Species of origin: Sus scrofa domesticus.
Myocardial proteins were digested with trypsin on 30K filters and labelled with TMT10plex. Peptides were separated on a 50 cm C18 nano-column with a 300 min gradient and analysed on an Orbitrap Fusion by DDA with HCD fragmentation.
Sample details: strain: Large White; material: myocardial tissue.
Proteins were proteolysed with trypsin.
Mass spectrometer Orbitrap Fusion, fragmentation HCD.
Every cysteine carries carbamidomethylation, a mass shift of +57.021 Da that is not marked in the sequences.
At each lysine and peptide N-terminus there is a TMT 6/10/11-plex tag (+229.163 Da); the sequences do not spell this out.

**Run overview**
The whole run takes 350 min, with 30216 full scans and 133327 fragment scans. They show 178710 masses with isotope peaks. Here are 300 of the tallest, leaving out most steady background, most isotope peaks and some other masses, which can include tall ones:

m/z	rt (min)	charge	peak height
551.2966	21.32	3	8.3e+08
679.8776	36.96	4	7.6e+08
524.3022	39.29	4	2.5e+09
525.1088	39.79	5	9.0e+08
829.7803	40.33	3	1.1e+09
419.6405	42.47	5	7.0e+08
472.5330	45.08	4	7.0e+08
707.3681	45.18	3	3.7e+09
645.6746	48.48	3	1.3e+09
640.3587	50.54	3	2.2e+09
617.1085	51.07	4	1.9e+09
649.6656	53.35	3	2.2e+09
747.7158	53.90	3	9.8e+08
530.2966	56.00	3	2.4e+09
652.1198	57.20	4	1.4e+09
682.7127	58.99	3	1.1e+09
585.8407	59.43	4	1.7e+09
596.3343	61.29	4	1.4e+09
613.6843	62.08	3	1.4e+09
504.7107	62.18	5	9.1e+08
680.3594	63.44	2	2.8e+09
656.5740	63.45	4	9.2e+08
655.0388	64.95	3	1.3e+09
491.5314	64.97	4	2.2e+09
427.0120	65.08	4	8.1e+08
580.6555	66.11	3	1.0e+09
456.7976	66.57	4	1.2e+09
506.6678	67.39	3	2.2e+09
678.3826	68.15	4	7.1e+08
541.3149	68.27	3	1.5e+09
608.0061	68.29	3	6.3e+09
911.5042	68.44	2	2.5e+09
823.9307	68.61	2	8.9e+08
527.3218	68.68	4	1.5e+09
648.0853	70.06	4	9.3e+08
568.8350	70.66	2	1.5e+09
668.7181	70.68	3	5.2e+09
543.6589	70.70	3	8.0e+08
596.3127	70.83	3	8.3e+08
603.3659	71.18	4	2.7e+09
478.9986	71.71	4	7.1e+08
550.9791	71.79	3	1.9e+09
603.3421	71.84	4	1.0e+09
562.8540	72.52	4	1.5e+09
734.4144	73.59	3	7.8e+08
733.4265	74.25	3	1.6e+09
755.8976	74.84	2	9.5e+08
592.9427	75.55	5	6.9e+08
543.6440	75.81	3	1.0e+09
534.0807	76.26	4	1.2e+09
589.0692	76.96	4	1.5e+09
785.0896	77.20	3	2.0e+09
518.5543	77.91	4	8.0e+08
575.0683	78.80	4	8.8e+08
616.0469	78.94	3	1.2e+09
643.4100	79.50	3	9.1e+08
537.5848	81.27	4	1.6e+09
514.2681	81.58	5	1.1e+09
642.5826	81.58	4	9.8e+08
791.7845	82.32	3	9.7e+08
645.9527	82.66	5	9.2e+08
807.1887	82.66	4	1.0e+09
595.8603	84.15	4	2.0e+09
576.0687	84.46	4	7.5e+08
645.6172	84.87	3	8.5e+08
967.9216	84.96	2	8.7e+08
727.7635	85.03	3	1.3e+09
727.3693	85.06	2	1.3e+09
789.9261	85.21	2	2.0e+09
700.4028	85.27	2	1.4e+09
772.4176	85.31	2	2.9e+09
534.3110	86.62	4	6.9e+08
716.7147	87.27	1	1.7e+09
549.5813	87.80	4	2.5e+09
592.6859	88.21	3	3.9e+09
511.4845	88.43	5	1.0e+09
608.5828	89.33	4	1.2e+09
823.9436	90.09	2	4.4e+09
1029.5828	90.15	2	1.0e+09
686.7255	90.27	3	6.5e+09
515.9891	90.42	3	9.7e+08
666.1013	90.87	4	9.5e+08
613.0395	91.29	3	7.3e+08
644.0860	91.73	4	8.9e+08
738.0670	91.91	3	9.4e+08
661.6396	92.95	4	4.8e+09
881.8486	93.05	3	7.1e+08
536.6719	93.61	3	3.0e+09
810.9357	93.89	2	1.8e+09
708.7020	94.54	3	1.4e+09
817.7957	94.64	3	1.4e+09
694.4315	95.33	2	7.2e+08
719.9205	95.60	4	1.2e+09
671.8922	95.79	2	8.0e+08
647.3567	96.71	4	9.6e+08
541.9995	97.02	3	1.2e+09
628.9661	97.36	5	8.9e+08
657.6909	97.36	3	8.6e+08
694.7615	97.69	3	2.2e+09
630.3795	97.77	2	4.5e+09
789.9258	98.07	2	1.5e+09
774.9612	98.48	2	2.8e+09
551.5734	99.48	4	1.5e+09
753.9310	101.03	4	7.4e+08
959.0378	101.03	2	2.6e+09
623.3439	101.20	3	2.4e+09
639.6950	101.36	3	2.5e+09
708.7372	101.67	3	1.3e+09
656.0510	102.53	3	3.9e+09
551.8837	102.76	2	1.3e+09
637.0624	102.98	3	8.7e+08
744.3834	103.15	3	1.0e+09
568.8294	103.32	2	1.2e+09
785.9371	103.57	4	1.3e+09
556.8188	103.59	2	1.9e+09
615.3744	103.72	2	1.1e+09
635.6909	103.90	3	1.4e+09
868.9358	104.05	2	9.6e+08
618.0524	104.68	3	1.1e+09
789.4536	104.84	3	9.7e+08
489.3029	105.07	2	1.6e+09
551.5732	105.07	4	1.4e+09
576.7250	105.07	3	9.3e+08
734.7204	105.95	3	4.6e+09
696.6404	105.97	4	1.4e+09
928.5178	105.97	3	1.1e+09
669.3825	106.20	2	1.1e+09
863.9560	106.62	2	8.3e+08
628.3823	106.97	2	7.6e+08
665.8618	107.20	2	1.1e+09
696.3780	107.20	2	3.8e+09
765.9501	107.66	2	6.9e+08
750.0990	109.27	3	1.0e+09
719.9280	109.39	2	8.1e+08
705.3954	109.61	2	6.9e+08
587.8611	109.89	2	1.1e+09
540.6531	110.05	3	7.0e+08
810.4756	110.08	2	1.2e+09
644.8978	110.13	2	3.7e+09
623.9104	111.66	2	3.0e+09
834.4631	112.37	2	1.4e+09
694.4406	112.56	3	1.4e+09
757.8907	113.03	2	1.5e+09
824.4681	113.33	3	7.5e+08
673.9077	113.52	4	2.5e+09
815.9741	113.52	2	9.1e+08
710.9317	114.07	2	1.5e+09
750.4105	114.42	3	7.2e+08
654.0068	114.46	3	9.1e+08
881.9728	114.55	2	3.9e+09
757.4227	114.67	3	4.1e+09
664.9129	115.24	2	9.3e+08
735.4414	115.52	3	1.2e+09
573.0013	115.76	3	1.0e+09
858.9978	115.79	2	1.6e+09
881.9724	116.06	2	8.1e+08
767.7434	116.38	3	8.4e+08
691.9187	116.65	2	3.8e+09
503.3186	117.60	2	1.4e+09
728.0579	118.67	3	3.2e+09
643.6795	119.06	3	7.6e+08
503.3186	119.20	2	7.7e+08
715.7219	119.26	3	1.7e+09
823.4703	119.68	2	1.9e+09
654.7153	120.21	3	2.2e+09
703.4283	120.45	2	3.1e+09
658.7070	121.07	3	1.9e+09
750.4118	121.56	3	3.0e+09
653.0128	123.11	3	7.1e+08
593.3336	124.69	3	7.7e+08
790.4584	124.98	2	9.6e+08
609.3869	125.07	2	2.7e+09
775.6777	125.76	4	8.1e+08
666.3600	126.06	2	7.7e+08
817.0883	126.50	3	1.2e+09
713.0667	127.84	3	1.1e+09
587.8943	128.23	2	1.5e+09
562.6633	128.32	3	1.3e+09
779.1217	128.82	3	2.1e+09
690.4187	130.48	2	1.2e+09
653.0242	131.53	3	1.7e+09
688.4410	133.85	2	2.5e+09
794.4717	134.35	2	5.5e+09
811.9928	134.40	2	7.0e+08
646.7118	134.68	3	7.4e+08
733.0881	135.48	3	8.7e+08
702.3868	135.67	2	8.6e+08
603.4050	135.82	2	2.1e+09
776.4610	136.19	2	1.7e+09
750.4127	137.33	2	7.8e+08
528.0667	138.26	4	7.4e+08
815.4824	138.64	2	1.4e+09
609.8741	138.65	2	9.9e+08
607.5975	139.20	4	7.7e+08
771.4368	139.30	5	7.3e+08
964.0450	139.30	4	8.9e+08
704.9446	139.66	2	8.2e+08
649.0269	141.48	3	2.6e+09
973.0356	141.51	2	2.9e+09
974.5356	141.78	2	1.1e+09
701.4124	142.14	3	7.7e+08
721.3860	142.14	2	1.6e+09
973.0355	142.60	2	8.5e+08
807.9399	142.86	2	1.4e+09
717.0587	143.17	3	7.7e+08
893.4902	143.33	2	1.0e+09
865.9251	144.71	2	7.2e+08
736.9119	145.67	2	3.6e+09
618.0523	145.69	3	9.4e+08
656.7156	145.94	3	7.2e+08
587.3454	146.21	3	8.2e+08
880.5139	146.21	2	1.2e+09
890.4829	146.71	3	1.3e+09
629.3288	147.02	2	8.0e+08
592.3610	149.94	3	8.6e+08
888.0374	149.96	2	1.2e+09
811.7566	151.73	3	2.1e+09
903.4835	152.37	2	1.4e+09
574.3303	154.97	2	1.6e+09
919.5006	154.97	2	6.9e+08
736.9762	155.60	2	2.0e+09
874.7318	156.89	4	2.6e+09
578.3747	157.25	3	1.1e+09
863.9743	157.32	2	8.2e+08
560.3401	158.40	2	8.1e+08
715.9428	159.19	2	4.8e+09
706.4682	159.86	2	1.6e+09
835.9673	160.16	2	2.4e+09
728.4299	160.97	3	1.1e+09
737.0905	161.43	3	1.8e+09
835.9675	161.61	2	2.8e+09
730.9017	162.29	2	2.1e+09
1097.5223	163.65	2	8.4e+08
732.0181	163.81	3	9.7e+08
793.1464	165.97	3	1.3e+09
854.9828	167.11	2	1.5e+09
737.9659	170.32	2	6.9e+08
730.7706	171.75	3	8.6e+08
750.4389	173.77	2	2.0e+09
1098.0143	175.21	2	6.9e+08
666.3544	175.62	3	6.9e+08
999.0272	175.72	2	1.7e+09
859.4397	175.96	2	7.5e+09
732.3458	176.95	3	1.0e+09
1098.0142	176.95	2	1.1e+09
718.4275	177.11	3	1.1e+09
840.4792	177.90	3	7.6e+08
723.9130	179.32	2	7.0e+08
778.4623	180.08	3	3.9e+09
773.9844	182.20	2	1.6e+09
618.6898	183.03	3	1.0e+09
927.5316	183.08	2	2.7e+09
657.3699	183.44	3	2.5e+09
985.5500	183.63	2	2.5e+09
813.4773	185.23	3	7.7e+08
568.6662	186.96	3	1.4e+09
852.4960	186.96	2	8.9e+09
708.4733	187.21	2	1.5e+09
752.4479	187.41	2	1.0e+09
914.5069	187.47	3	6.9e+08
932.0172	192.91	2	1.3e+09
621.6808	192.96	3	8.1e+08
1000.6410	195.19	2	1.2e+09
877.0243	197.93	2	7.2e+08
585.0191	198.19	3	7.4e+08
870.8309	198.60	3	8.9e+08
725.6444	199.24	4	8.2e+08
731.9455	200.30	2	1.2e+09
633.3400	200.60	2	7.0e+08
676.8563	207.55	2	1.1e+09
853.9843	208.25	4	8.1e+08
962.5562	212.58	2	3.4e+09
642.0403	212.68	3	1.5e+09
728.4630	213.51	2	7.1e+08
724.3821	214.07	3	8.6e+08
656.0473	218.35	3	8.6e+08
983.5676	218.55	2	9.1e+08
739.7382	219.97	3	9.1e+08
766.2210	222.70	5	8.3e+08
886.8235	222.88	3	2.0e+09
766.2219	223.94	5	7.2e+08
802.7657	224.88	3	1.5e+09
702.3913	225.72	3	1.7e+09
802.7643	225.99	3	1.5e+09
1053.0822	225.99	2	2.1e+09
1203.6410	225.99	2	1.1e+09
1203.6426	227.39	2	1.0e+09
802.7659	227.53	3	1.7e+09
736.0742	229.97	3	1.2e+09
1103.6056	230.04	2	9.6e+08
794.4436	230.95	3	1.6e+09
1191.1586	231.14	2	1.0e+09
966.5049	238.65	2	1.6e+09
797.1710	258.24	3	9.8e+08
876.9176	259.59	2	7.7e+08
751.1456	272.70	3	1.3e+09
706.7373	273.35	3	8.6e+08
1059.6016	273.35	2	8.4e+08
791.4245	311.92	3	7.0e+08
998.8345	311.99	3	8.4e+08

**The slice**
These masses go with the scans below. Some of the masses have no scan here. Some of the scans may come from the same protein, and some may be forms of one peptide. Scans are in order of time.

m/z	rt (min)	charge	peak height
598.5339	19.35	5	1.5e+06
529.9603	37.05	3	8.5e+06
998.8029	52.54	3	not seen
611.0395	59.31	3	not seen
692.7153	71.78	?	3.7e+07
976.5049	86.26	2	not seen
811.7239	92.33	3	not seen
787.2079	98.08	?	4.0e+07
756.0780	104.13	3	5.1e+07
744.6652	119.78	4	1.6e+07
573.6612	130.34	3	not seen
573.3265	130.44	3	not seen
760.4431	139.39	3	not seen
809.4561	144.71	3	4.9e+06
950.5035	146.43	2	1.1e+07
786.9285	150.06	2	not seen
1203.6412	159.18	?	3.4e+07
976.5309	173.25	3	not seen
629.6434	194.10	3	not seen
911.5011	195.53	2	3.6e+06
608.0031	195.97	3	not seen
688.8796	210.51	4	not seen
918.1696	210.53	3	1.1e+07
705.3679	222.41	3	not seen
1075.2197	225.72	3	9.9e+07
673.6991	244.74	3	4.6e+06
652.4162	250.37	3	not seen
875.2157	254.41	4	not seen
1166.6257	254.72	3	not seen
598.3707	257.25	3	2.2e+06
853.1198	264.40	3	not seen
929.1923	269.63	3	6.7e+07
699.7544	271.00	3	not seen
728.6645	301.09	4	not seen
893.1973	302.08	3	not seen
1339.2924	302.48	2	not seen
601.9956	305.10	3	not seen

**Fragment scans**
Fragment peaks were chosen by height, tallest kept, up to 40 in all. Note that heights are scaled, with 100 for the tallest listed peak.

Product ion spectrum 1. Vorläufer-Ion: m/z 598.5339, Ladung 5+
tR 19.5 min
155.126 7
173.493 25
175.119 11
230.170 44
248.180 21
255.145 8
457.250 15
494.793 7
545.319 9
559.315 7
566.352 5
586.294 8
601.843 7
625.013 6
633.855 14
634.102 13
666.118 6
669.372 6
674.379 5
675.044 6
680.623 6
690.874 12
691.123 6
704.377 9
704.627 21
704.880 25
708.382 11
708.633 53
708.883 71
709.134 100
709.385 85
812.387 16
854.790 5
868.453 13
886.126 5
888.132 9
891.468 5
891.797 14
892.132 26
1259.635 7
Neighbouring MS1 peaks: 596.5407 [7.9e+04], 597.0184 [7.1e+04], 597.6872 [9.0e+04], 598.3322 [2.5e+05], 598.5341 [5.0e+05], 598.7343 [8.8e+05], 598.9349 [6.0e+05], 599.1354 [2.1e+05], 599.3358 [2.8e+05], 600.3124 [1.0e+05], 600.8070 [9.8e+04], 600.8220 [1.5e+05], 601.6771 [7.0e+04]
Interpretation: SANKEESEKEKPEEQGPR (prob. 90%)
From: Ryanodine receptor 2 (A0A4X1UPM2)
Assigned peaks:
175.119,y1
230.170,intact tag
255.145,y2-NH3
457.250,y4
494.793,b5(2+)
559.315,b6(2+)
586.294,y5
812.387,y7

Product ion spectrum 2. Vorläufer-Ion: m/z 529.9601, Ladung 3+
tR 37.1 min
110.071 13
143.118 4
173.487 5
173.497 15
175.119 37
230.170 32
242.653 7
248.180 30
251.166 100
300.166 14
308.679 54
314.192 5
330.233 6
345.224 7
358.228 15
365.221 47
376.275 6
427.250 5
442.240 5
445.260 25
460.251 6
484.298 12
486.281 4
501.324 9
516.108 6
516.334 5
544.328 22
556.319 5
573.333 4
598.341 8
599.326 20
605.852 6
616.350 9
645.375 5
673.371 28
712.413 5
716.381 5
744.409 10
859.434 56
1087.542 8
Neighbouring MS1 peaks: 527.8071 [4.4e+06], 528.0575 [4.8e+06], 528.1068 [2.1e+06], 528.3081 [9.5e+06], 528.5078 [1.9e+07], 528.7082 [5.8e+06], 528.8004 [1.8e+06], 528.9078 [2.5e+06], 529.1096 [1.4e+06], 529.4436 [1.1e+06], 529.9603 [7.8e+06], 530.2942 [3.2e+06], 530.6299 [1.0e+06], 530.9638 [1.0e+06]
Interpretation: QSVEADIN[Deamidated]GLRR (prob. 99%)
From: Keratin, type I cytoskeletal 10 (KRT10, P13645, Homo sapiens) (or a close relative), a common contaminant
Assigned peaks:
175.119,y1
230.170,intact tag
242.653,y4-NH3(2+)
251.166,y4(2+)
300.166,y5-NH3(2+)
308.679,y5(2+)
314.192,y2-NH3
330.233,a1
358.228,b1
365.221,y6(2+)
427.250,b2-H2O
442.240,int N[Deamidated]GLR
445.260,b2
484.298,y4-NH3
501.324,y4
516.334,a3
544.328,b3
599.326,y5-NH3
616.350,y5
645.375,a4
673.371,b4
712.413,y6-NH3
744.409,b5
859.434,b6
1087.542,b8

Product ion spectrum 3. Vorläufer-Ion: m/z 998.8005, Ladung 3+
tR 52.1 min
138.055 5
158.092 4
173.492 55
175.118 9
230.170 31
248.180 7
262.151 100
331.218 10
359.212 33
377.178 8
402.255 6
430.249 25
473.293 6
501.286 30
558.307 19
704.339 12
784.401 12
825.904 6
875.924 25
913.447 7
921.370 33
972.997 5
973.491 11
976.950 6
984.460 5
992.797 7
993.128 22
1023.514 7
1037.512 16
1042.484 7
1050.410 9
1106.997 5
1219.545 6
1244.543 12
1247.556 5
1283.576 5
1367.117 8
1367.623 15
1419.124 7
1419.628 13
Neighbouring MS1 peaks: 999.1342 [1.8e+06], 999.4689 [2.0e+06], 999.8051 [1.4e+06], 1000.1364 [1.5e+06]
Interpretation: EAAGPEEESDTLEKEPCASEDSR (prob. 99%)
From: Ryanodine receptor 2 (A0A4X1UPM2)
Assigned peaks:
158.092,y1-NH3
175.118,y1
230.170,intact tag
262.151,y2
331.218,a1
359.212,b1
377.178,y3
402.255,a2
430.249,b2
473.293,a3
501.286,b3
558.307,b4
704.339,y10(2+)
784.401,b6
875.924,y13(2+)
913.447,b7
921.370,y8
972.997,b14(2+)
973.491,b14(2+) isotope
976.950,y15(2+)
992.797,precursor-H2O(3+)
993.128,precursor-NH3(3+)
1037.512,b15(2+)
1042.484,b8
1050.410,y9
1244.543,b10
1247.556,y20(2+)
1367.117,b21(2+)
1367.623,b21(2+) isotope

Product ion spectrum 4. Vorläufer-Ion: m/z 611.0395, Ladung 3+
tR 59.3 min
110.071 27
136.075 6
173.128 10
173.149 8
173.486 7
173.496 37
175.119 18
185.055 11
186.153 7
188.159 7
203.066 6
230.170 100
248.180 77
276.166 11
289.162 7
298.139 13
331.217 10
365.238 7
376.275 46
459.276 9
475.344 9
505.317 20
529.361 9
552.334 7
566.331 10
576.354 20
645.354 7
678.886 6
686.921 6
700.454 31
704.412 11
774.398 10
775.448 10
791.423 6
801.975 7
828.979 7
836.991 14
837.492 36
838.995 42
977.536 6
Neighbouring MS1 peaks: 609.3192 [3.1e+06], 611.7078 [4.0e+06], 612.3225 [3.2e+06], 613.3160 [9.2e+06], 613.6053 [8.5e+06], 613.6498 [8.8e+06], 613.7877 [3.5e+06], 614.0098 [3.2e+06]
Interpretation: TQWEKPQVK (prob. 99%)
From: Ryanodine receptor 2 (A0A4X1UPM2)
Assigned peaks:
230.170,intact tag
331.217,b1
376.275,y1
459.276,b2
475.344,y2
529.361,y5(2+)
566.331,b5(2+)
645.354,b3
678.886,b7(2+)
686.921,y7(2+)
700.454,y4
774.398,b4

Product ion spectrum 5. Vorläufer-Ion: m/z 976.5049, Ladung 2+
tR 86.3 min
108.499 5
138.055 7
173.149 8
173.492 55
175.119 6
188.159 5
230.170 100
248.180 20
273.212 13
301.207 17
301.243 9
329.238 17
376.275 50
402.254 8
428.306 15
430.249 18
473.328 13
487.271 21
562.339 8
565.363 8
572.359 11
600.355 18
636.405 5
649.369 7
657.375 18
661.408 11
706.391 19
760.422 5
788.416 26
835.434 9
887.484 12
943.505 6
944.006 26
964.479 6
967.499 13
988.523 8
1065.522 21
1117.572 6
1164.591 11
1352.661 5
Interpretation: AEGLGMVTEEGSGEK (prob. 99%)
From: Ryanodine receptor 2 (A0A4X1UPM2)
Assigned peaks:
230.170,intact tag
273.212,a1
301.207,b1
376.275,y1
402.254,a2
430.249,b2
487.271,b3
562.339,y3
572.359,a4
600.355,b4
649.369,y4
657.375,b5
706.391,y5
760.422,a6
788.416,b6
835.434,y6
887.484,b7
964.479,y7
967.499,precursor-H2O(2+)
988.523,b8
1065.522,y8
1117.572,b9
1164.591,y9
1352.661,y11

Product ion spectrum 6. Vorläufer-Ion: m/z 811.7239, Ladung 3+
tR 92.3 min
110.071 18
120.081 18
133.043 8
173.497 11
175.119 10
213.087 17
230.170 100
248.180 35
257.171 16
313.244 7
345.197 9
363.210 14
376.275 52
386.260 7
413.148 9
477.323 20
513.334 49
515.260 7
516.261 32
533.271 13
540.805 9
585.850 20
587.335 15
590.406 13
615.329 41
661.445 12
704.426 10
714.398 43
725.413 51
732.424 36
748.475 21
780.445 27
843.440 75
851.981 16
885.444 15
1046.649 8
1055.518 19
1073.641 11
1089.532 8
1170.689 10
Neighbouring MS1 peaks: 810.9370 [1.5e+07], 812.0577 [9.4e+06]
Interpretation: DGNVVEPDMSAGFCPDHK (prob. 99%)
From: Ryanodine receptor 2 (A0A4X1UPM2)
Assigned peaks:
110.071,H immonium
120.081,F immonium
133.043,C(cam) immonium
213.087,int PD
230.170,intact tag
257.171,y2(2+)
345.197,b1
363.210,y4(2+)
376.275,y1
513.334,y2
516.261,b3
587.335,a4
615.329,b4
714.398,b5
725.413,y4
843.440,b6
885.444,y5
1055.518,b8
1089.532,y7

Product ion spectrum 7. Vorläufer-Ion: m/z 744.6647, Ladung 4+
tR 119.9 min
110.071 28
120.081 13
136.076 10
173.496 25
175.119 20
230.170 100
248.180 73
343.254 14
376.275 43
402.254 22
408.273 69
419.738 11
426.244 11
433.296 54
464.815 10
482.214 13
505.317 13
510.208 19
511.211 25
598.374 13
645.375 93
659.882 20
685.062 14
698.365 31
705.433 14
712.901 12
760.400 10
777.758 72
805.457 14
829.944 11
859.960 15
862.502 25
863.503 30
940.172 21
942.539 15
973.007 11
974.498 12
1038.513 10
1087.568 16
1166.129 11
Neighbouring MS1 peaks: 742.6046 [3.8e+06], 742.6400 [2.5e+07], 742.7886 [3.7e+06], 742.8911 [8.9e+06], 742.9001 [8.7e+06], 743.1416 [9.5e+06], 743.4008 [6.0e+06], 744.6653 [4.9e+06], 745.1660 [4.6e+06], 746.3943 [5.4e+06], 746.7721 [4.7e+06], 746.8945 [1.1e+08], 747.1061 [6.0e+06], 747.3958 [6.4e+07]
Interpretation: LKDLTSSDTFKEYDPDGK (prob. 99%)
From: Ryanodine receptor 2 (A0A4X1UPM2)
Assigned peaks:
120.081,F immonium
136.076,Y immonium
230.170,intact tag
343.254,b1
376.275,y1
408.273,b3(2+)
433.296,y2
464.815,b4(2+)
645.375,y4
659.882,b8(2+)
685.062,b12(3+)
760.400,y5
777.758,b14(3+)
1166.129,b14(2+)

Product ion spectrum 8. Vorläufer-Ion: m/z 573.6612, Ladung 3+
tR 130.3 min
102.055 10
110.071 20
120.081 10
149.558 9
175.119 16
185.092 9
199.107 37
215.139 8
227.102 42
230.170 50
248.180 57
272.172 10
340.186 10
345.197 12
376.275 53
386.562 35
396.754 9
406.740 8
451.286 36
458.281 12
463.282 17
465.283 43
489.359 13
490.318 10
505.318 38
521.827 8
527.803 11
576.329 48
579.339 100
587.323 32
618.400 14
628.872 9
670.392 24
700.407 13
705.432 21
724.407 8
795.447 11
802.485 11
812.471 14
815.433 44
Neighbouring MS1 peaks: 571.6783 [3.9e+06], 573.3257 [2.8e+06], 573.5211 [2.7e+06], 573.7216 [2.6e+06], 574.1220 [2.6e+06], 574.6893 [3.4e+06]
Interpretation: DLELDTPSIEK with an M+1 precursor (prob. 99%)
From: Ryanodine receptor 2 (A0A4X1UPM2)
Assigned peaks:
102.055,E immonium
230.170,intact tag
345.197,b1
376.275,y1
458.281,b2
505.318,y2
587.323,b3
618.400,y3
700.407,b4
705.432,y4
802.485,y5
815.433,b5

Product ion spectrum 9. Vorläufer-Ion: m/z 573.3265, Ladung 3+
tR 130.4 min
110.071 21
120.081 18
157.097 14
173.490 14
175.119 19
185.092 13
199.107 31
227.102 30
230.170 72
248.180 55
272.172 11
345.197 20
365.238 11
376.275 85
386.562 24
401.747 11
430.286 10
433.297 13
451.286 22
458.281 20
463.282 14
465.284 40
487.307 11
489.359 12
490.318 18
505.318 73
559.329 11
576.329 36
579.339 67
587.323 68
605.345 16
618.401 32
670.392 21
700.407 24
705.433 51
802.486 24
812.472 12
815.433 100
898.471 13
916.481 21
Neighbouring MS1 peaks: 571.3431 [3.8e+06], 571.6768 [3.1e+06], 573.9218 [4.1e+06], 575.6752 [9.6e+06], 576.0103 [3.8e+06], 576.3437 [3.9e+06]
Interpretation: DLELDTPSIEK (prob. 99%)
From: Ryanodine receptor 2 (A0A4X1UPM2)
Assigned peaks:
157.097,int PS-CO
185.092,int PS
199.107,int TP
230.170,intact tag
345.197,b1
376.275,y1
401.747,y5(2+)
430.286,a2
458.281,b2
487.307,y2-H2O
505.318,y2
559.329,a3
587.323,b3
618.401,y3
700.407,b4
705.433,y4
802.486,y5
815.433,b5
898.471,b6-H2O
916.481,b6

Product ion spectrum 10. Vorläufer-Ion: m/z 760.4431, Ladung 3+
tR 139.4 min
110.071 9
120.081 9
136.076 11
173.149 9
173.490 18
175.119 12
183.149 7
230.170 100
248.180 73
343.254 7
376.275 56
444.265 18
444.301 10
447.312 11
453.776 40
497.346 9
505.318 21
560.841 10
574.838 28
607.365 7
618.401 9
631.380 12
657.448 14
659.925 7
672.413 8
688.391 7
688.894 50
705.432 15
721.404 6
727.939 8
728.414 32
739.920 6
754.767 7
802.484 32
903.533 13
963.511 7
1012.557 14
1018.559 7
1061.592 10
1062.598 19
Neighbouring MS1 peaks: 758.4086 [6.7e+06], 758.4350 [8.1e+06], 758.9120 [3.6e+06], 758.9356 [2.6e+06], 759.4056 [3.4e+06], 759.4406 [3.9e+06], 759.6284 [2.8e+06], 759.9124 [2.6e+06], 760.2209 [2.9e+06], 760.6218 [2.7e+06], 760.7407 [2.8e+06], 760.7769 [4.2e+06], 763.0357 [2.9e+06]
Against scan 9, this peptide measures about 561.35 Da heavier. Recurring here: scan 9's y1, y2, y3, y4 and y5.
Interpretation: GFKDLELDTPSIEK (prob. 99%)
From: Ryanodine receptor 2 (A0A4X1UPM2)
Assigned peaks:
120.081,F immonium
230.170,intact tag
376.275,y1
453.776,b4(2+)
505.318,y2
574.838,b6(2+)
618.401,y3
631.380,b7(2+)
688.894,b8(2+)
705.432,y4
754.767,precursor-NH3(3+)
802.484,y5
903.533,y6
1018.559,y7

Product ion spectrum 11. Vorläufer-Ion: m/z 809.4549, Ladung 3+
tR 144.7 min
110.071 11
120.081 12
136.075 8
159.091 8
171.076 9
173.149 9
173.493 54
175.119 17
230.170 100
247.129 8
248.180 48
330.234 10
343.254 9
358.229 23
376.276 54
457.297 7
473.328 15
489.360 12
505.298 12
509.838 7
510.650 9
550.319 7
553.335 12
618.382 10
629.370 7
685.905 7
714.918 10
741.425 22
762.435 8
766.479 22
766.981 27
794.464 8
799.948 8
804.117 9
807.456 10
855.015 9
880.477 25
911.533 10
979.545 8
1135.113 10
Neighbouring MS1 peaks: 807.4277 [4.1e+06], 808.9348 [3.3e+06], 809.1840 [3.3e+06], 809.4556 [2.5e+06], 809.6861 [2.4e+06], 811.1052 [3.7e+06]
Interpretation: QFIFDVVNEGGEKEK (prob. 99%)
From: Ryanodine receptor 2 (A0A4X1UPM2)
Assigned peaks:
120.081,F immonium
230.170,intact tag
330.234,a1
358.229,b1
376.276,y1
505.298,b2
553.335,y6(2+)
618.382,b3
880.477,b5
979.545,b6

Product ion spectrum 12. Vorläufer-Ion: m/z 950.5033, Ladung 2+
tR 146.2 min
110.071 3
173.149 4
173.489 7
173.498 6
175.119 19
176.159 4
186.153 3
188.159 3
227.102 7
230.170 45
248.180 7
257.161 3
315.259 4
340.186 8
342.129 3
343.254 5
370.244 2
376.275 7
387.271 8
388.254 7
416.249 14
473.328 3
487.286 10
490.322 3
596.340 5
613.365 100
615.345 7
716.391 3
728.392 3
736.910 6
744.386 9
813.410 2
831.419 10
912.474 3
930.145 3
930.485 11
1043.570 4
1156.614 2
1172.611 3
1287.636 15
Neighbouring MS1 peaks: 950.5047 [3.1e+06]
Interpretation: WAQESVIEDPELVR (prob. 99%)
From: Ryanodine receptor 2 (A0A4X1UPM2)
Assigned peaks:
175.119,y1
227.102,int PE
230.170,intact tag
257.161,y2-NH3
340.186,int PEL
342.129,int EDP
370.244,y3-NH3
387.271,y3
388.254,a1
416.249,b1
487.286,b2
596.340,y5-NH3
613.365,y5
615.345,b3
716.391,a4
728.392,y6
744.386,b4
813.410,b5-H2O
831.419,b5
912.474,b6-H2O
930.485,b6
1043.570,b7
1156.614,y10
1172.611,b8
1287.636,b9

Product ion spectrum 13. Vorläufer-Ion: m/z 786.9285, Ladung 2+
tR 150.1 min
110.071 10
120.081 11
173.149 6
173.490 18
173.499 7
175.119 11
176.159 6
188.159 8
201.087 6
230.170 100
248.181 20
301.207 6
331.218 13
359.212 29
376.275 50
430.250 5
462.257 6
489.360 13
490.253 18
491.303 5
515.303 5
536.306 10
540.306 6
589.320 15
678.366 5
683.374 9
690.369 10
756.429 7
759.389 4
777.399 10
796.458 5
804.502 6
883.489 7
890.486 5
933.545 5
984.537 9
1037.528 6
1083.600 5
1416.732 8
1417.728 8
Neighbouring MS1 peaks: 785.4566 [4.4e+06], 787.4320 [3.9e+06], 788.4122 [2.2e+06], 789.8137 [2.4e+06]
Interpretation: EMVTSLFCK (prob. 99%)
From: Ryanodine receptor 2 (A0A4X1UPM2)
Assigned peaks:
120.081,F immonium
230.170,intact tag
331.218,a1
359.212,b1
376.275,y1
462.257,a2
490.253,b2
536.306,y2
589.320,b3
683.374,y3
690.369,b4
759.389,b5-H2O
777.399,b5
796.458,y4
883.489,y5
890.486,b6
984.537,y6
1083.600,y7

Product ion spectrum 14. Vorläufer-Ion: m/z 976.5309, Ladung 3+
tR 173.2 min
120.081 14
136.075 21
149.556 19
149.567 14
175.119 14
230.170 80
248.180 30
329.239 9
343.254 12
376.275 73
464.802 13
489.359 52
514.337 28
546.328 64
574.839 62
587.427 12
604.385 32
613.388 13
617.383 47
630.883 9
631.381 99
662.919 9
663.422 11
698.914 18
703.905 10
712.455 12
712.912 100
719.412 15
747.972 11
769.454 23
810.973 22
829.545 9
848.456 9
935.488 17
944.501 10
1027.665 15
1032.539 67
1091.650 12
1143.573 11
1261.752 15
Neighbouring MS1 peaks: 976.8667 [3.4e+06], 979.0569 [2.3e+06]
Interpretation: KLEFDGLYITEQPSEDDIK (prob. 99%)
From: Ryanodine receptor 2 (A0A4X1UPM2)
Assigned peaks:
120.081,F immonium
136.075,Y immonium
230.170,intact tag
376.275,y1
489.359,y2
546.328,b5(2+)
574.839,b6(2+)
587.427,b1
604.385,y3
631.381,b7(2+)
703.905,b8-H2O(2+)
712.912,b8(2+)
719.412,y4
769.454,b9(2+)
810.973,b10-H2O(2+)
848.456,y5
935.488,y6
1032.539,y7
1091.650,b5
1143.573,y8-NH3
1261.752,b7

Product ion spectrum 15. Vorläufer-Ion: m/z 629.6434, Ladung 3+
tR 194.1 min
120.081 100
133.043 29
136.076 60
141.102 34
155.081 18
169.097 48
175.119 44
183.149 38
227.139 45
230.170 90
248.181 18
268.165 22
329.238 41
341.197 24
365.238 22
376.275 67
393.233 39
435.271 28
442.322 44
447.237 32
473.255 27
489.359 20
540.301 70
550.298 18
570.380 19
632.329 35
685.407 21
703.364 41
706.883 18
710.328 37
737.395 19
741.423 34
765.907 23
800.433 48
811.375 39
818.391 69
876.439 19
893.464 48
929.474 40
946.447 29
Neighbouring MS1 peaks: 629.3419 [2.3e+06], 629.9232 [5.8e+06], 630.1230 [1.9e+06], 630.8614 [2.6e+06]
Interpretation: VLQDDEFTCDLFR (prob. 99%)
From: Ryanodine receptor 2 (A0A4X1UPM2)
Assigned peaks:
120.081,F immonium
133.043,C(cam) immonium
175.119,y1
230.170,intact tag
329.238,b1
435.271,y3
442.322,b2
550.298,y4
570.380,b3
685.407,b4
710.328,y5
800.433,b5
811.375,y6
929.474,b6

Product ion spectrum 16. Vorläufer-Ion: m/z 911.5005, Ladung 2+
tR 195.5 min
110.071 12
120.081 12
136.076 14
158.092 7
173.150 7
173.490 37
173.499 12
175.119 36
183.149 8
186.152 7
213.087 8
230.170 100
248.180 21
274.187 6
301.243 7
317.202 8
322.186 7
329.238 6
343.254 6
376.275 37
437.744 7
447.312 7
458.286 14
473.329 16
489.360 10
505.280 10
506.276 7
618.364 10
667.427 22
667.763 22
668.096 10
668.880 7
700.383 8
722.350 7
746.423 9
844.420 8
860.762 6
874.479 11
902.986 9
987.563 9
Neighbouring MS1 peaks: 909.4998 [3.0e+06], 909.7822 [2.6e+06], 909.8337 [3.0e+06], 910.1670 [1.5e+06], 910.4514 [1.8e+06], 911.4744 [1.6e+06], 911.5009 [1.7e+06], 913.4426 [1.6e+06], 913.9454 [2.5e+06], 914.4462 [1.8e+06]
Interpretation: SSTLQQLISETMVR (prob. 99%)
From: Ryanodine receptor 2 (A0A4X1UPM2)
Assigned peaks:
158.092,y1-NH3
175.119,y1
230.170,intact tag
274.187,y2
317.202,b1
505.280,b3
506.276,y4
618.364,b4
722.350,y6
746.423,b5
874.479,b6
902.986,precursor-NH3(2+)
987.563,b7

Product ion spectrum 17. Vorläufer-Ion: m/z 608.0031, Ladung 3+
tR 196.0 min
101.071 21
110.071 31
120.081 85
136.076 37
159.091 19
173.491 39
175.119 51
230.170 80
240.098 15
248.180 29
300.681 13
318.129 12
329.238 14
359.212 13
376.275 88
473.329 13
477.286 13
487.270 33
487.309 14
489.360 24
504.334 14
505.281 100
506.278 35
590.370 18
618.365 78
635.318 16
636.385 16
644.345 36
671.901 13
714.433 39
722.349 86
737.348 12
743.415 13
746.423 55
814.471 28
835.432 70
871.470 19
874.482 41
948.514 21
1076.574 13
The same neutral mass as scan 16, at another charge. Recurring here: that scan's b3, b4, b5, b6, y1, y4 and y6.
Interpretation: SSTLQQLISETMVR (prob. 99%)
From: Ryanodine receptor 2 (A0A4X1UPM2)
Assigned peaks:
101.071,Q immonium
175.119,y1
230.170,intact tag
318.129,int SET
477.286,a3
487.270,b3-H2O
505.281,b3
506.278,y4
590.370,a4
618.365,b4
635.318,y5
722.349,y6
746.423,b5
835.432,y7
874.482,b6
948.514,y8
1076.574,y9

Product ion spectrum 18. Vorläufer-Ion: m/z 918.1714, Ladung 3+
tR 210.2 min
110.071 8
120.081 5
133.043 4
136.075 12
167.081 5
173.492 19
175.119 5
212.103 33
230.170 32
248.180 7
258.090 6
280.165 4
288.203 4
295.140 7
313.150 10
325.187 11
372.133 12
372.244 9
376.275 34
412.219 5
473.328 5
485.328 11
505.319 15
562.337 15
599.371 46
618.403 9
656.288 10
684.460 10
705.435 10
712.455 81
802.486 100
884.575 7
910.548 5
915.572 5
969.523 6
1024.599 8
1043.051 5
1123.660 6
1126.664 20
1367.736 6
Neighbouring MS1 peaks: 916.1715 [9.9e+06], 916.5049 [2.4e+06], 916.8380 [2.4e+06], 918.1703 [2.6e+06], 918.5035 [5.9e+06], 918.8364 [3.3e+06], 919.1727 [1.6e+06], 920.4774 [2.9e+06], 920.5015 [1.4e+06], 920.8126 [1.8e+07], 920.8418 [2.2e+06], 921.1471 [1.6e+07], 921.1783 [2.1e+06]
Interpretation: AALNLPTNVEDVCPNIPSLEK (prob. 99%)
From: Ryanodine receptor 2 (A0A4X1UPM2)
Assigned peaks:
133.043,C(cam) immonium
212.103,int PN
230.170,intact tag
258.090,int CP
295.140,int PTN-H2O
313.150,int PTN
325.187,int NLP
372.133,int CPN
372.244,b2
376.275,y1
412.219,int PTNV
485.328,b3
505.319,y2
599.371,b4
618.403,y3
656.288,int PTNVED
684.460,a5
705.435,y4
712.455,b5
802.486,y5
910.548,b7
915.572,y6
1024.599,b8
1123.660,b9
1126.664,y8
1367.736,b11

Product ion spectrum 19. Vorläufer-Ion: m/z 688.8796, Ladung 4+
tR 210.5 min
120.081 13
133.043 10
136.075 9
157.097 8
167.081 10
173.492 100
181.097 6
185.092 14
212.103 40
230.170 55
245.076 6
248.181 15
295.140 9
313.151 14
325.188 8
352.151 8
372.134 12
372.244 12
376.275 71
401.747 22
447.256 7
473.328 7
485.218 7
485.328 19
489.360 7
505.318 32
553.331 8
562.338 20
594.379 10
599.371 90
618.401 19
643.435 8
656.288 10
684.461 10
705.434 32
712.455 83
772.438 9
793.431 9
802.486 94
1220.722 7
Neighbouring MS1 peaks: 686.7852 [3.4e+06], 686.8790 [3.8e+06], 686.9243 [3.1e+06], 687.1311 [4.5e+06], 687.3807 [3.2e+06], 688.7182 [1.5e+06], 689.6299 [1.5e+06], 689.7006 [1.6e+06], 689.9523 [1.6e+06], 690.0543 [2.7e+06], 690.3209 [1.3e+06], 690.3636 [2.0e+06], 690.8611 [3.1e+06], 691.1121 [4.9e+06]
Same neutral mass as scan 18, in a different charge state and at about the same time. Shared peaks include scan 18's b3, b4, b5, y1, y2, y3, y4 and y5.
Interpretation: AALNLPTNVEDVCPNIPSLEK (prob. 90%)
From: Ryanodine receptor 2 (A0A4X1UPM2)
Assigned peaks:
133.043,C(cam) immonium
157.097,int PS-CO
167.081,int PS-H2O
185.092,int PS
212.103,int PN
230.170,intact tag
245.076,int ED
295.140,int PTN-H2O
313.151,int PTN
325.188,int NLP
372.134,int CPN
372.244,b2
376.275,y1
401.747,y5(2+)
485.218,int CPNI
485.328,b3
505.318,y2
599.371,b4
618.401,y3
656.288,int PTNVED
684.461,a5
705.434,y4
712.455,b5
802.486,y5

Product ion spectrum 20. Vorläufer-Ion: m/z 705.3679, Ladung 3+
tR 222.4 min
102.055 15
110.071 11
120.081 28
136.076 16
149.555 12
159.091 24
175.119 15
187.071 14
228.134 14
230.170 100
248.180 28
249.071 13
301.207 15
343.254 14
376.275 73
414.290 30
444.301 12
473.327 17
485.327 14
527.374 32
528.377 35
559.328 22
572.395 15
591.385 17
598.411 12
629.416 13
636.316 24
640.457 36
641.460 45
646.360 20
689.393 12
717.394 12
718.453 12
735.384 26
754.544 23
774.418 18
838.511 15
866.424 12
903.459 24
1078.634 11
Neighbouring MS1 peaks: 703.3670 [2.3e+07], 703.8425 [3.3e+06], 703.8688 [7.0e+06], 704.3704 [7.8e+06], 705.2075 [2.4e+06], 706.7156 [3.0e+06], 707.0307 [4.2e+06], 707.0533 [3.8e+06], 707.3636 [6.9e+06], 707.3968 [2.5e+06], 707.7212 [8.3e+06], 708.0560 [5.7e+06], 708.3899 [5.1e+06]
Interpretation: YNEVMQALNMSAALTAR with an M+2 precursor (prob. 65%)
From: Ryanodine receptor 2 (A0A4X1UPM2), if the peptide is right
Assigned peaks:
102.055,E immonium
136.076,Y immonium
175.119,y1
230.170,intact tag
636.316,b3
689.393,y7
735.384,b4
866.424,b5

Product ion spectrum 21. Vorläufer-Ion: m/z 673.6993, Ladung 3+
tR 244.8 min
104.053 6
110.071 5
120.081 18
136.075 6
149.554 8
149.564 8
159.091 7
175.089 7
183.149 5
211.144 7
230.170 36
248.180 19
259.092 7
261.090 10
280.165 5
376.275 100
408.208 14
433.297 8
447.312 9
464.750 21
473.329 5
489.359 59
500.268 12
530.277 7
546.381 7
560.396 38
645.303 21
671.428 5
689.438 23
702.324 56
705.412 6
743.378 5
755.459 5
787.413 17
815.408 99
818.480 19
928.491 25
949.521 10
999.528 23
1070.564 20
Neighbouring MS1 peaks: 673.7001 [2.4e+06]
Interpretation: GEGGN[Deamidated]GLLAAMEEAIK (prob. 99%)
From: Ryanodine receptor 2 (A0A4X1UPM2)
Assigned peaks:
104.053,M immonium
230.170,intact tag
259.092,int EE
261.090,int ME
376.275,y1
489.359,y2
530.277,b4
560.396,y3
645.303,b5
671.428,y4-H2O
689.438,y4
702.324,b6
787.413,a7
815.408,b7
818.480,y5
928.491,b8
949.521,y6
999.528,b9
1070.564,b10

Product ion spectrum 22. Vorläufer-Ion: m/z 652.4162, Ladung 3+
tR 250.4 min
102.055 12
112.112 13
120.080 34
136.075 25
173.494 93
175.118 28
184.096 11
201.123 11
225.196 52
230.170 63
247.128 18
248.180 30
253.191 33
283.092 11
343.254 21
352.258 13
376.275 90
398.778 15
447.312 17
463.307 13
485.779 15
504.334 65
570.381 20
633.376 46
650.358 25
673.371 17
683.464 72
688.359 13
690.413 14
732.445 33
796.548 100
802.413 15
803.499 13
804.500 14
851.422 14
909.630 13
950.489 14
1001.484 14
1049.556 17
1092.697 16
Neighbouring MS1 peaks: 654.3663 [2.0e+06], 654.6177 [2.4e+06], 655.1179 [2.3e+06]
Interpretation: IIGGLLLGGSLVEGAK (prob. 99%)
From: Ryanodine receptor 2 (A0A4X1UPM2)
Assigned peaks:
102.055,E immonium
201.123,int SL
230.170,intact tag
343.254,b1
376.275,y1
447.312,y2
504.334,y3
570.381,b4
633.376,y4
683.464,b5
732.445,y5
796.548,b6
909.630,b7
1092.697,b10-H2O

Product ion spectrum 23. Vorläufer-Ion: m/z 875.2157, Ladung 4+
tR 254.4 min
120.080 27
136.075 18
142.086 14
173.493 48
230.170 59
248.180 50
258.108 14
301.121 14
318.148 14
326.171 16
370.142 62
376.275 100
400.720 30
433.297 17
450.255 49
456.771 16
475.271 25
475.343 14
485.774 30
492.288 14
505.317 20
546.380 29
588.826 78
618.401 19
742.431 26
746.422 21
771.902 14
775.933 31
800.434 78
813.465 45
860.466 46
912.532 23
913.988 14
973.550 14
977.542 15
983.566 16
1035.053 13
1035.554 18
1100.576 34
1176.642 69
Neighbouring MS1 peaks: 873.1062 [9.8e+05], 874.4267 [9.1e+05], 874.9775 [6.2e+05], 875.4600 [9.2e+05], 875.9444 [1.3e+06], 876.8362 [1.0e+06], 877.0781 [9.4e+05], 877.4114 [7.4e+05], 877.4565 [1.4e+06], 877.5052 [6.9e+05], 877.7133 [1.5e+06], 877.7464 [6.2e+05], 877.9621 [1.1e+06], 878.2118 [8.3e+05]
Interpretation: GSTPLDVAAASVMDNNELALALREPDLEK (prob. 90%)
From: Ryanodine receptor 2 (A0A4X1UPM2)
Assigned peaks:
230.170,intact tag
318.148,int SVM
326.171,int PLD
376.275,y1
475.271,b3
505.317,y2
618.401,y3
742.431,y11(2+)
800.434,b6
977.542,y15(2+)
1035.053,y16(2+)
1035.554,y16(2+) isotope
1100.576,y17(2+)

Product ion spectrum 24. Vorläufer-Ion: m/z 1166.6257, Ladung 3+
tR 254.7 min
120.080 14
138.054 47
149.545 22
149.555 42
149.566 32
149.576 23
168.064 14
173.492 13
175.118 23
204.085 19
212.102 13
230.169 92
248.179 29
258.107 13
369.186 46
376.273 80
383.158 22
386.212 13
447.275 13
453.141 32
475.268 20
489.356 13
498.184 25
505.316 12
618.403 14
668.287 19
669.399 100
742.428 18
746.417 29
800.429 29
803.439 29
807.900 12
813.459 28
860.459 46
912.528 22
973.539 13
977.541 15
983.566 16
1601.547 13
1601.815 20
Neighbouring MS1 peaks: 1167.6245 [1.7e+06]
Same neutral mass as scan 23, at another charge and at about the same time. Recurring here: scan 23's b3, b6, y1, y2, y3, y11(2+) and y15(2+).
Interpretation: GSTPLDVAAASVMDNNELALALREPDLEK (prob. 90%)
From: Ryanodine receptor 2 (A0A4X1UPM2)
Assigned peaks:
230.169,intact tag
376.273,y1
447.275,a3
475.268,b3
505.316,y2
618.403,y3
742.428,y11(2+)
800.429,b6
813.459,y5-NH3
977.541,y15(2+)

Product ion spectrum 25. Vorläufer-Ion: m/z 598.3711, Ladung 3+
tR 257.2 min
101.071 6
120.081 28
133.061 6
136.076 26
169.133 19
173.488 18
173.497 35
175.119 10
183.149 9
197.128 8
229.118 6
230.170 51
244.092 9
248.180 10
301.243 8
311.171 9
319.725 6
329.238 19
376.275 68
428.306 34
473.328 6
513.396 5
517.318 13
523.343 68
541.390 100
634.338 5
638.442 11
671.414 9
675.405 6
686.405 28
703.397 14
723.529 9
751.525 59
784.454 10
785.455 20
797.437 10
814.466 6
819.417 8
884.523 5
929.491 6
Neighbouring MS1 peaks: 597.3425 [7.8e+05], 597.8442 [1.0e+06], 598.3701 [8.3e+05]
Interpretation: VVLPLIDQYFK (prob. 99%)
From: Ryanodine receptor 2 (A0A4X1UPM2)
Assigned peaks:
101.071,Q immonium
120.081,F immonium
136.076,Y immonium
229.118,int ID
230.170,intact tag
244.092,int DQ
301.243,a1
329.238,b1
376.275,y1
428.306,b2
513.396,a3
523.343,y2
541.390,b3
638.442,b4
686.405,y3
723.529,a5
751.525,b5
797.437,y4-NH3
814.466,y4
929.491,y5

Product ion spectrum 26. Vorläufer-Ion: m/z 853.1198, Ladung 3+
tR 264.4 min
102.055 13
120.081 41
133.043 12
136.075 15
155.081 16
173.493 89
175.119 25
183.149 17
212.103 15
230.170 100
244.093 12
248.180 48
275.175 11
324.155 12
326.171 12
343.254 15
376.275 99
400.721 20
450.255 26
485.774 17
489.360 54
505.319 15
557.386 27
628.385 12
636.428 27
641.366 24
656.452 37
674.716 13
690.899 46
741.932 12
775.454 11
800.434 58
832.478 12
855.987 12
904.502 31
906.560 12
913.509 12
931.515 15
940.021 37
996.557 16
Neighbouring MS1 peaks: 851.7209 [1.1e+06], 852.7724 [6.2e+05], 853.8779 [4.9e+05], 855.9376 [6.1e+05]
Interpretation: GSTPLDVAAASVMDNNELALALR (prob. 60%)
From: Ryanodine receptor 2 (A0A4X1UPM2), if the peptide is right
Assigned peaks:
102.055,E immonium
175.119,y1
230.170,intact tag
656.452,y6
800.434,b6
996.557,y9-NH3

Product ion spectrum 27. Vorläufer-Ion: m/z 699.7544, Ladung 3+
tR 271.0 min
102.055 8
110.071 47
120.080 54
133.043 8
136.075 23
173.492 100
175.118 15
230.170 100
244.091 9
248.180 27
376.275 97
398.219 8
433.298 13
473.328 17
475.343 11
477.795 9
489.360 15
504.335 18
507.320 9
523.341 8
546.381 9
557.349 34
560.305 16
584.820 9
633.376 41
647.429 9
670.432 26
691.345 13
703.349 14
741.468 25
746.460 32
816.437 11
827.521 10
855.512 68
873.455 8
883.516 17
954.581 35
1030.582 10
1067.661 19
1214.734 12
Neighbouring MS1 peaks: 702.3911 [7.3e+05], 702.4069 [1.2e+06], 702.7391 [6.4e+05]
Interpretation: VLDIANVLFHLEQK (prob. 99%)
From: Ryanodine receptor 2 (A0A4X1UPM2)
Assigned peaks:
102.055,E immonium
110.071,H immonium
120.080,F immonium
230.170,intact tag
376.275,y1
398.219,int LFH
504.335,y2
557.349,b3
633.376,y3
670.432,b4
741.468,b5
746.460,y4
827.521,a6
855.512,b6
883.516,y5
954.581,b7
1030.582,y6
1067.661,b8
1214.734,b9

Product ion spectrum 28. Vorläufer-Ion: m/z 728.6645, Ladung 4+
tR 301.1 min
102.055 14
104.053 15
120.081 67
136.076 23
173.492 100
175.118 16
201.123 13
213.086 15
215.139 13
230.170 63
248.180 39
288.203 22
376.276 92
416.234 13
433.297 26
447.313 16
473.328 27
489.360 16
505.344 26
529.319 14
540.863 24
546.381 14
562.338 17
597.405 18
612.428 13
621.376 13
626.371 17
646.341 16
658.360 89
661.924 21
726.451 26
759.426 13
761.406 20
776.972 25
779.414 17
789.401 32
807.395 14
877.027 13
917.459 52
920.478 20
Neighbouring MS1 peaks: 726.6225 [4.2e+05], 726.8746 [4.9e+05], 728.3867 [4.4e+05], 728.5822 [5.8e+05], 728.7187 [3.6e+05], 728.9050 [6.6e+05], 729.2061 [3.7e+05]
Interpretation: ADLEMQIESLTEELAYLKK (prob. 98%)
From: Keratin, type I cytoskeletal 10 (KRT10, P13645, Homo sapiens) (or a close relative), a common contaminant
Assigned peaks:
102.055,E immonium
104.053,M immonium
136.076,Y immonium
201.123,int SL
215.139,int LT
230.170,intact tag
376.276,y1
416.234,b2
505.344,y4(2+)
529.319,b3
540.863,y5(2+)
597.405,y6(2+)
658.360,b4
661.924,y7(2+)
726.451,y8(2+)
761.406,a5
776.972,y9(2+)
789.401,b5
877.027,y11(2+)
917.459,b6

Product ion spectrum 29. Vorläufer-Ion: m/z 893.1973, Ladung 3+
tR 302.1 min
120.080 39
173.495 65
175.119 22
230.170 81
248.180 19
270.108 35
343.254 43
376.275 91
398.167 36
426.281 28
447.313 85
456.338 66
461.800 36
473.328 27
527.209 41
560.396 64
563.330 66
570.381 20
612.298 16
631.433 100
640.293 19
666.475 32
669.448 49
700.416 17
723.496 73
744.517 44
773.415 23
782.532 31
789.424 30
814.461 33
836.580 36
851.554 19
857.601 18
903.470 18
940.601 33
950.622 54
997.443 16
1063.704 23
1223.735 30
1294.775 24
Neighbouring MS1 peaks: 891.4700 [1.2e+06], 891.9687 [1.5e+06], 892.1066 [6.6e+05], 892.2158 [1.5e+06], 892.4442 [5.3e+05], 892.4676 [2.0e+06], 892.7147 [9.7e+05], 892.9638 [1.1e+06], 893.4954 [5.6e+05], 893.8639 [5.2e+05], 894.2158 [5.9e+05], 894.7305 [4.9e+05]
Interpretation: LLPIGLNICAPGDQELIALAK (prob. 99%)
From: Ryanodine receptor 2 (A0A4X1UPM2)
Assigned peaks:
230.170,intact tag
270.108,int PGD
343.254,b1
376.275,y1
398.167,int PGDQ
447.313,y2
456.338,b2
527.209,int PGDQE
560.396,y3
631.433,y4
640.293,int PGDQEL
666.475,b4
723.496,b5
744.517,y5
836.580,b6
857.601,y6
950.622,b7
1063.704,b8
1223.735,b9
1294.775,b10
Apparently also in the isolation window: ILGGVISAISEAAAQYNPEPPPPR/3 at m/z 892.83, with y1 175.119, y5 563.330, b4 570.381, b5 669.448, b6 782.532, y7 789.424, y8 903.470, b8 940.601

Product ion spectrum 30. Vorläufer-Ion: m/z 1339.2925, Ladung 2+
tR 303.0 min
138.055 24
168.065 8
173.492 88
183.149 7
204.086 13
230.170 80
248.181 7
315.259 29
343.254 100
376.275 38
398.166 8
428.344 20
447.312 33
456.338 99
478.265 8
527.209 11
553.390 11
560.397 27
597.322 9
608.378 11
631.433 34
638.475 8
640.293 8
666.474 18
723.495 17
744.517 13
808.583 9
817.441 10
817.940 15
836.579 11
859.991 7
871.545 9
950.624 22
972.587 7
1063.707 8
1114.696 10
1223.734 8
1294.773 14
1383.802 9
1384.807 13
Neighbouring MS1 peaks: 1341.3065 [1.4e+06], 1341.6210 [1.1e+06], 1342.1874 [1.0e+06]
The same neutral mass as scan 29, at another charge. Recurring here: that scan's b8, b9, b10, y1, y2, y3, y4 and y5.
Interpretation: LLPIGLNICAPGDQELIALAK (prob. 99%)
From: Ryanodine receptor 2 (A0A4X1UPM2)
Assigned peaks:
230.170,intact tag
315.259,a1
343.254,b1
376.275,y1
398.166,int PGDQ
428.344,a2
447.312,y2
456.338,b2
527.209,int PGDQE
553.390,b3
560.397,y3
608.378,int PIGLNI
631.433,y4
638.475,a4
640.293,int PGDQEL
666.474,b4
723.495,b5
744.517,y5
808.583,a6
836.579,b6
950.624,b7
1063.707,b8
1114.696,y8
1223.734,b9
1294.773,b10
1383.802,y11
1384.807,y11 isotope

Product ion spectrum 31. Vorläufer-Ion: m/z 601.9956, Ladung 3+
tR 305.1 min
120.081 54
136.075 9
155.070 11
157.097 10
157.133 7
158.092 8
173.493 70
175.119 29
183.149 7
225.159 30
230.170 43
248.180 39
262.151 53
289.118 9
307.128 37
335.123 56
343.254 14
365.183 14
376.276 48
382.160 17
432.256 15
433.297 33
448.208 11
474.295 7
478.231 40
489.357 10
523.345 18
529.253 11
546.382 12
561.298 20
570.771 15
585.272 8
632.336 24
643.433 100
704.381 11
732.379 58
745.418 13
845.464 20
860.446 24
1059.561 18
Interpretation: LMEEIVDLAESGIR (prob. 99%)
From: Ryanodine receptor 2 (A0A4X1UPM2)
Assigned peaks:
158.092,y1-NH3
175.119,y1
230.170,intact tag
343.254,b1
432.256,y4
474.295,b2
561.298,y5
632.336,y6
704.381,a4
732.379,b4
745.418,y7
845.464,b5
860.446,y8
1059.561,b7

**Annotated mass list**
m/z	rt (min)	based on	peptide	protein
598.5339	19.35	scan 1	SANKEESEKEKPEEQGPR	Ryanodine receptor 2 (A0A4X1UPM2)
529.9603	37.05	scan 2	QSVEADIN[Deamidated]GLRR	KRT10 of Homo sapiens (or a close relative), a contaminant
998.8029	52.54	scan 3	EAAGPEEESDTLEKEPCASEDSR	Ryanodine receptor 2 (A0A4X1UPM2)
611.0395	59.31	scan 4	TQWEKPQVK	Ryanodine receptor 2 (A0A4X1UPM2)
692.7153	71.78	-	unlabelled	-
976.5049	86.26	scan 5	AEGLGMVTEEGSGEK	Ryanodine receptor 2 (A0A4X1UPM2)
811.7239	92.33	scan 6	DGNVVEPDMSAGFCPDHK	Ryanodine receptor 2 (A0A4X1UPM2)
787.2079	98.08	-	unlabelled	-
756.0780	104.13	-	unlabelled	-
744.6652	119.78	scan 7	LKDLTSSDTFKEYDPDGK	Ryanodine receptor 2 (A0A4X1UPM2)
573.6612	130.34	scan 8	DLELDTPSIEK with an M+1 precursor	Ryanodine receptor 2 (A0A4X1UPM2)
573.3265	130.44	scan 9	DLELDTPSIEK	Ryanodine receptor 2 (A0A4X1UPM2)
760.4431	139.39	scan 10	GFKDLELDTPSIEK	Ryanodine receptor 2 (A0A4X1UPM2)
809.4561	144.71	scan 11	QFIFDVVNEGGEKEK	Ryanodine receptor 2 (A0A4X1UPM2)
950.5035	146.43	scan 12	WAQESVIEDPELVR	Ryanodine receptor 2 (A0A4X1UPM2)
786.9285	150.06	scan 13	EMVTSLFCK	Ryanodine receptor 2 (A0A4X1UPM2)
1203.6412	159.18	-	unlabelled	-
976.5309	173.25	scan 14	KLEFDGLYITEQPSEDDIK	Ryanodine receptor 2 (A0A4X1UPM2)
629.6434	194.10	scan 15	VLQDDEFTCDLFR	Ryanodine receptor 2 (A0A4X1UPM2)
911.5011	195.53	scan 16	SSTLQQLISETMVR	Ryanodine receptor 2 (A0A4X1UPM2)
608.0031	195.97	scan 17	SSTLQQLISETMVR	Ryanodine receptor 2 (A0A4X1UPM2)
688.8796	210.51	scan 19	AALNLPTNVEDVCPNIPSLEK	Ryanodine receptor 2 (A0A4X1UPM2)
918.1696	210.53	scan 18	AALNLPTNVEDVCPNIPSLEK	Ryanodine receptor 2 (A0A4X1UPM2)
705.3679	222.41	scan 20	YNEVMQALNMSAALTAR with an M+2 precursor (uncertain)	Ryanodine receptor 2 (A0A4X1UPM2), if the peptide is right
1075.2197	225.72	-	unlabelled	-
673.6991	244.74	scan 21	GEGGN[Deamidated]GLLAAMEEAIK	Ryanodine receptor 2 (A0A4X1UPM2)
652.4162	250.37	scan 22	IIGGLLLGGSLVEGAK	Ryanodine receptor 2 (A0A4X1UPM2)
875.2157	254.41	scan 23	GSTPLDVAAASVMDNNELALALREPDLEK	Ryanodine receptor 2 (A0A4X1UPM2)
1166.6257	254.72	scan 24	GSTPLDVAAASVMDNNELALALREPDLEK	Ryanodine receptor 2 (A0A4X1UPM2)
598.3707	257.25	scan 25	VVLPLIDQYFK	Ryanodine receptor 2 (A0A4X1UPM2)
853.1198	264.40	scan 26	GSTPLDVAAASVMDNNELALALR (uncertain)	Ryanodine receptor 2 (A0A4X1UPM2), if the peptide is right
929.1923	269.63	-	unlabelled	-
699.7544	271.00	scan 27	VLDIANVLFHLEQK	Ryanodine receptor 2 (A0A4X1UPM2)
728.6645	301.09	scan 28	ADLEMQIESLTEELAYLKK	KRT10 of Homo sapiens (or a close relative), a contaminant
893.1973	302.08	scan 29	LLPIGLNICAPGDQELIALAK	Ryanodine receptor 2 (A0A4X1UPM2)
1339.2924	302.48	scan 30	LLPIGLNICAPGDQELIALAK	Ryanodine receptor 2 (A0A4X1UPM2)
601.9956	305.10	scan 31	LMEEIVDLAESGIR	Ryanodine receptor 2 (A0A4X1UPM2)

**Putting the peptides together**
- Scans 1, 3, 4, 5, 6, 7, 8, 9, 10, 11, 12, 13, 14, 15, 16, 17, 18, 19, 21, 22, 23, 24, 25, 27, 29, 30 and 31: 22 peptides of Ryanodine receptor 2 (A0A4X1UPM2). These scans cover residues 1853-1875, 2056-2083, 2237-2265, 2338-2353, 2449-2466, 2907-2920, 2967-2977, 3003-3011, 3194-3228, 3474-3494, 3552-3565, 3815-3842, 4024-4041, 4158-4166, 4171-4185, 4215-4232, 4308-4323 and 4609-4627 of its 4967 residues. Scans 20 and 26 may belong here too.
- Scans 2 and 28: 2 peptides of Keratin, type I cytoskeletal 10 (KRT10, P13645, Homo sapiens), a common contaminant. These scans cover residues 246-257 and 267-285 of its 584 residues.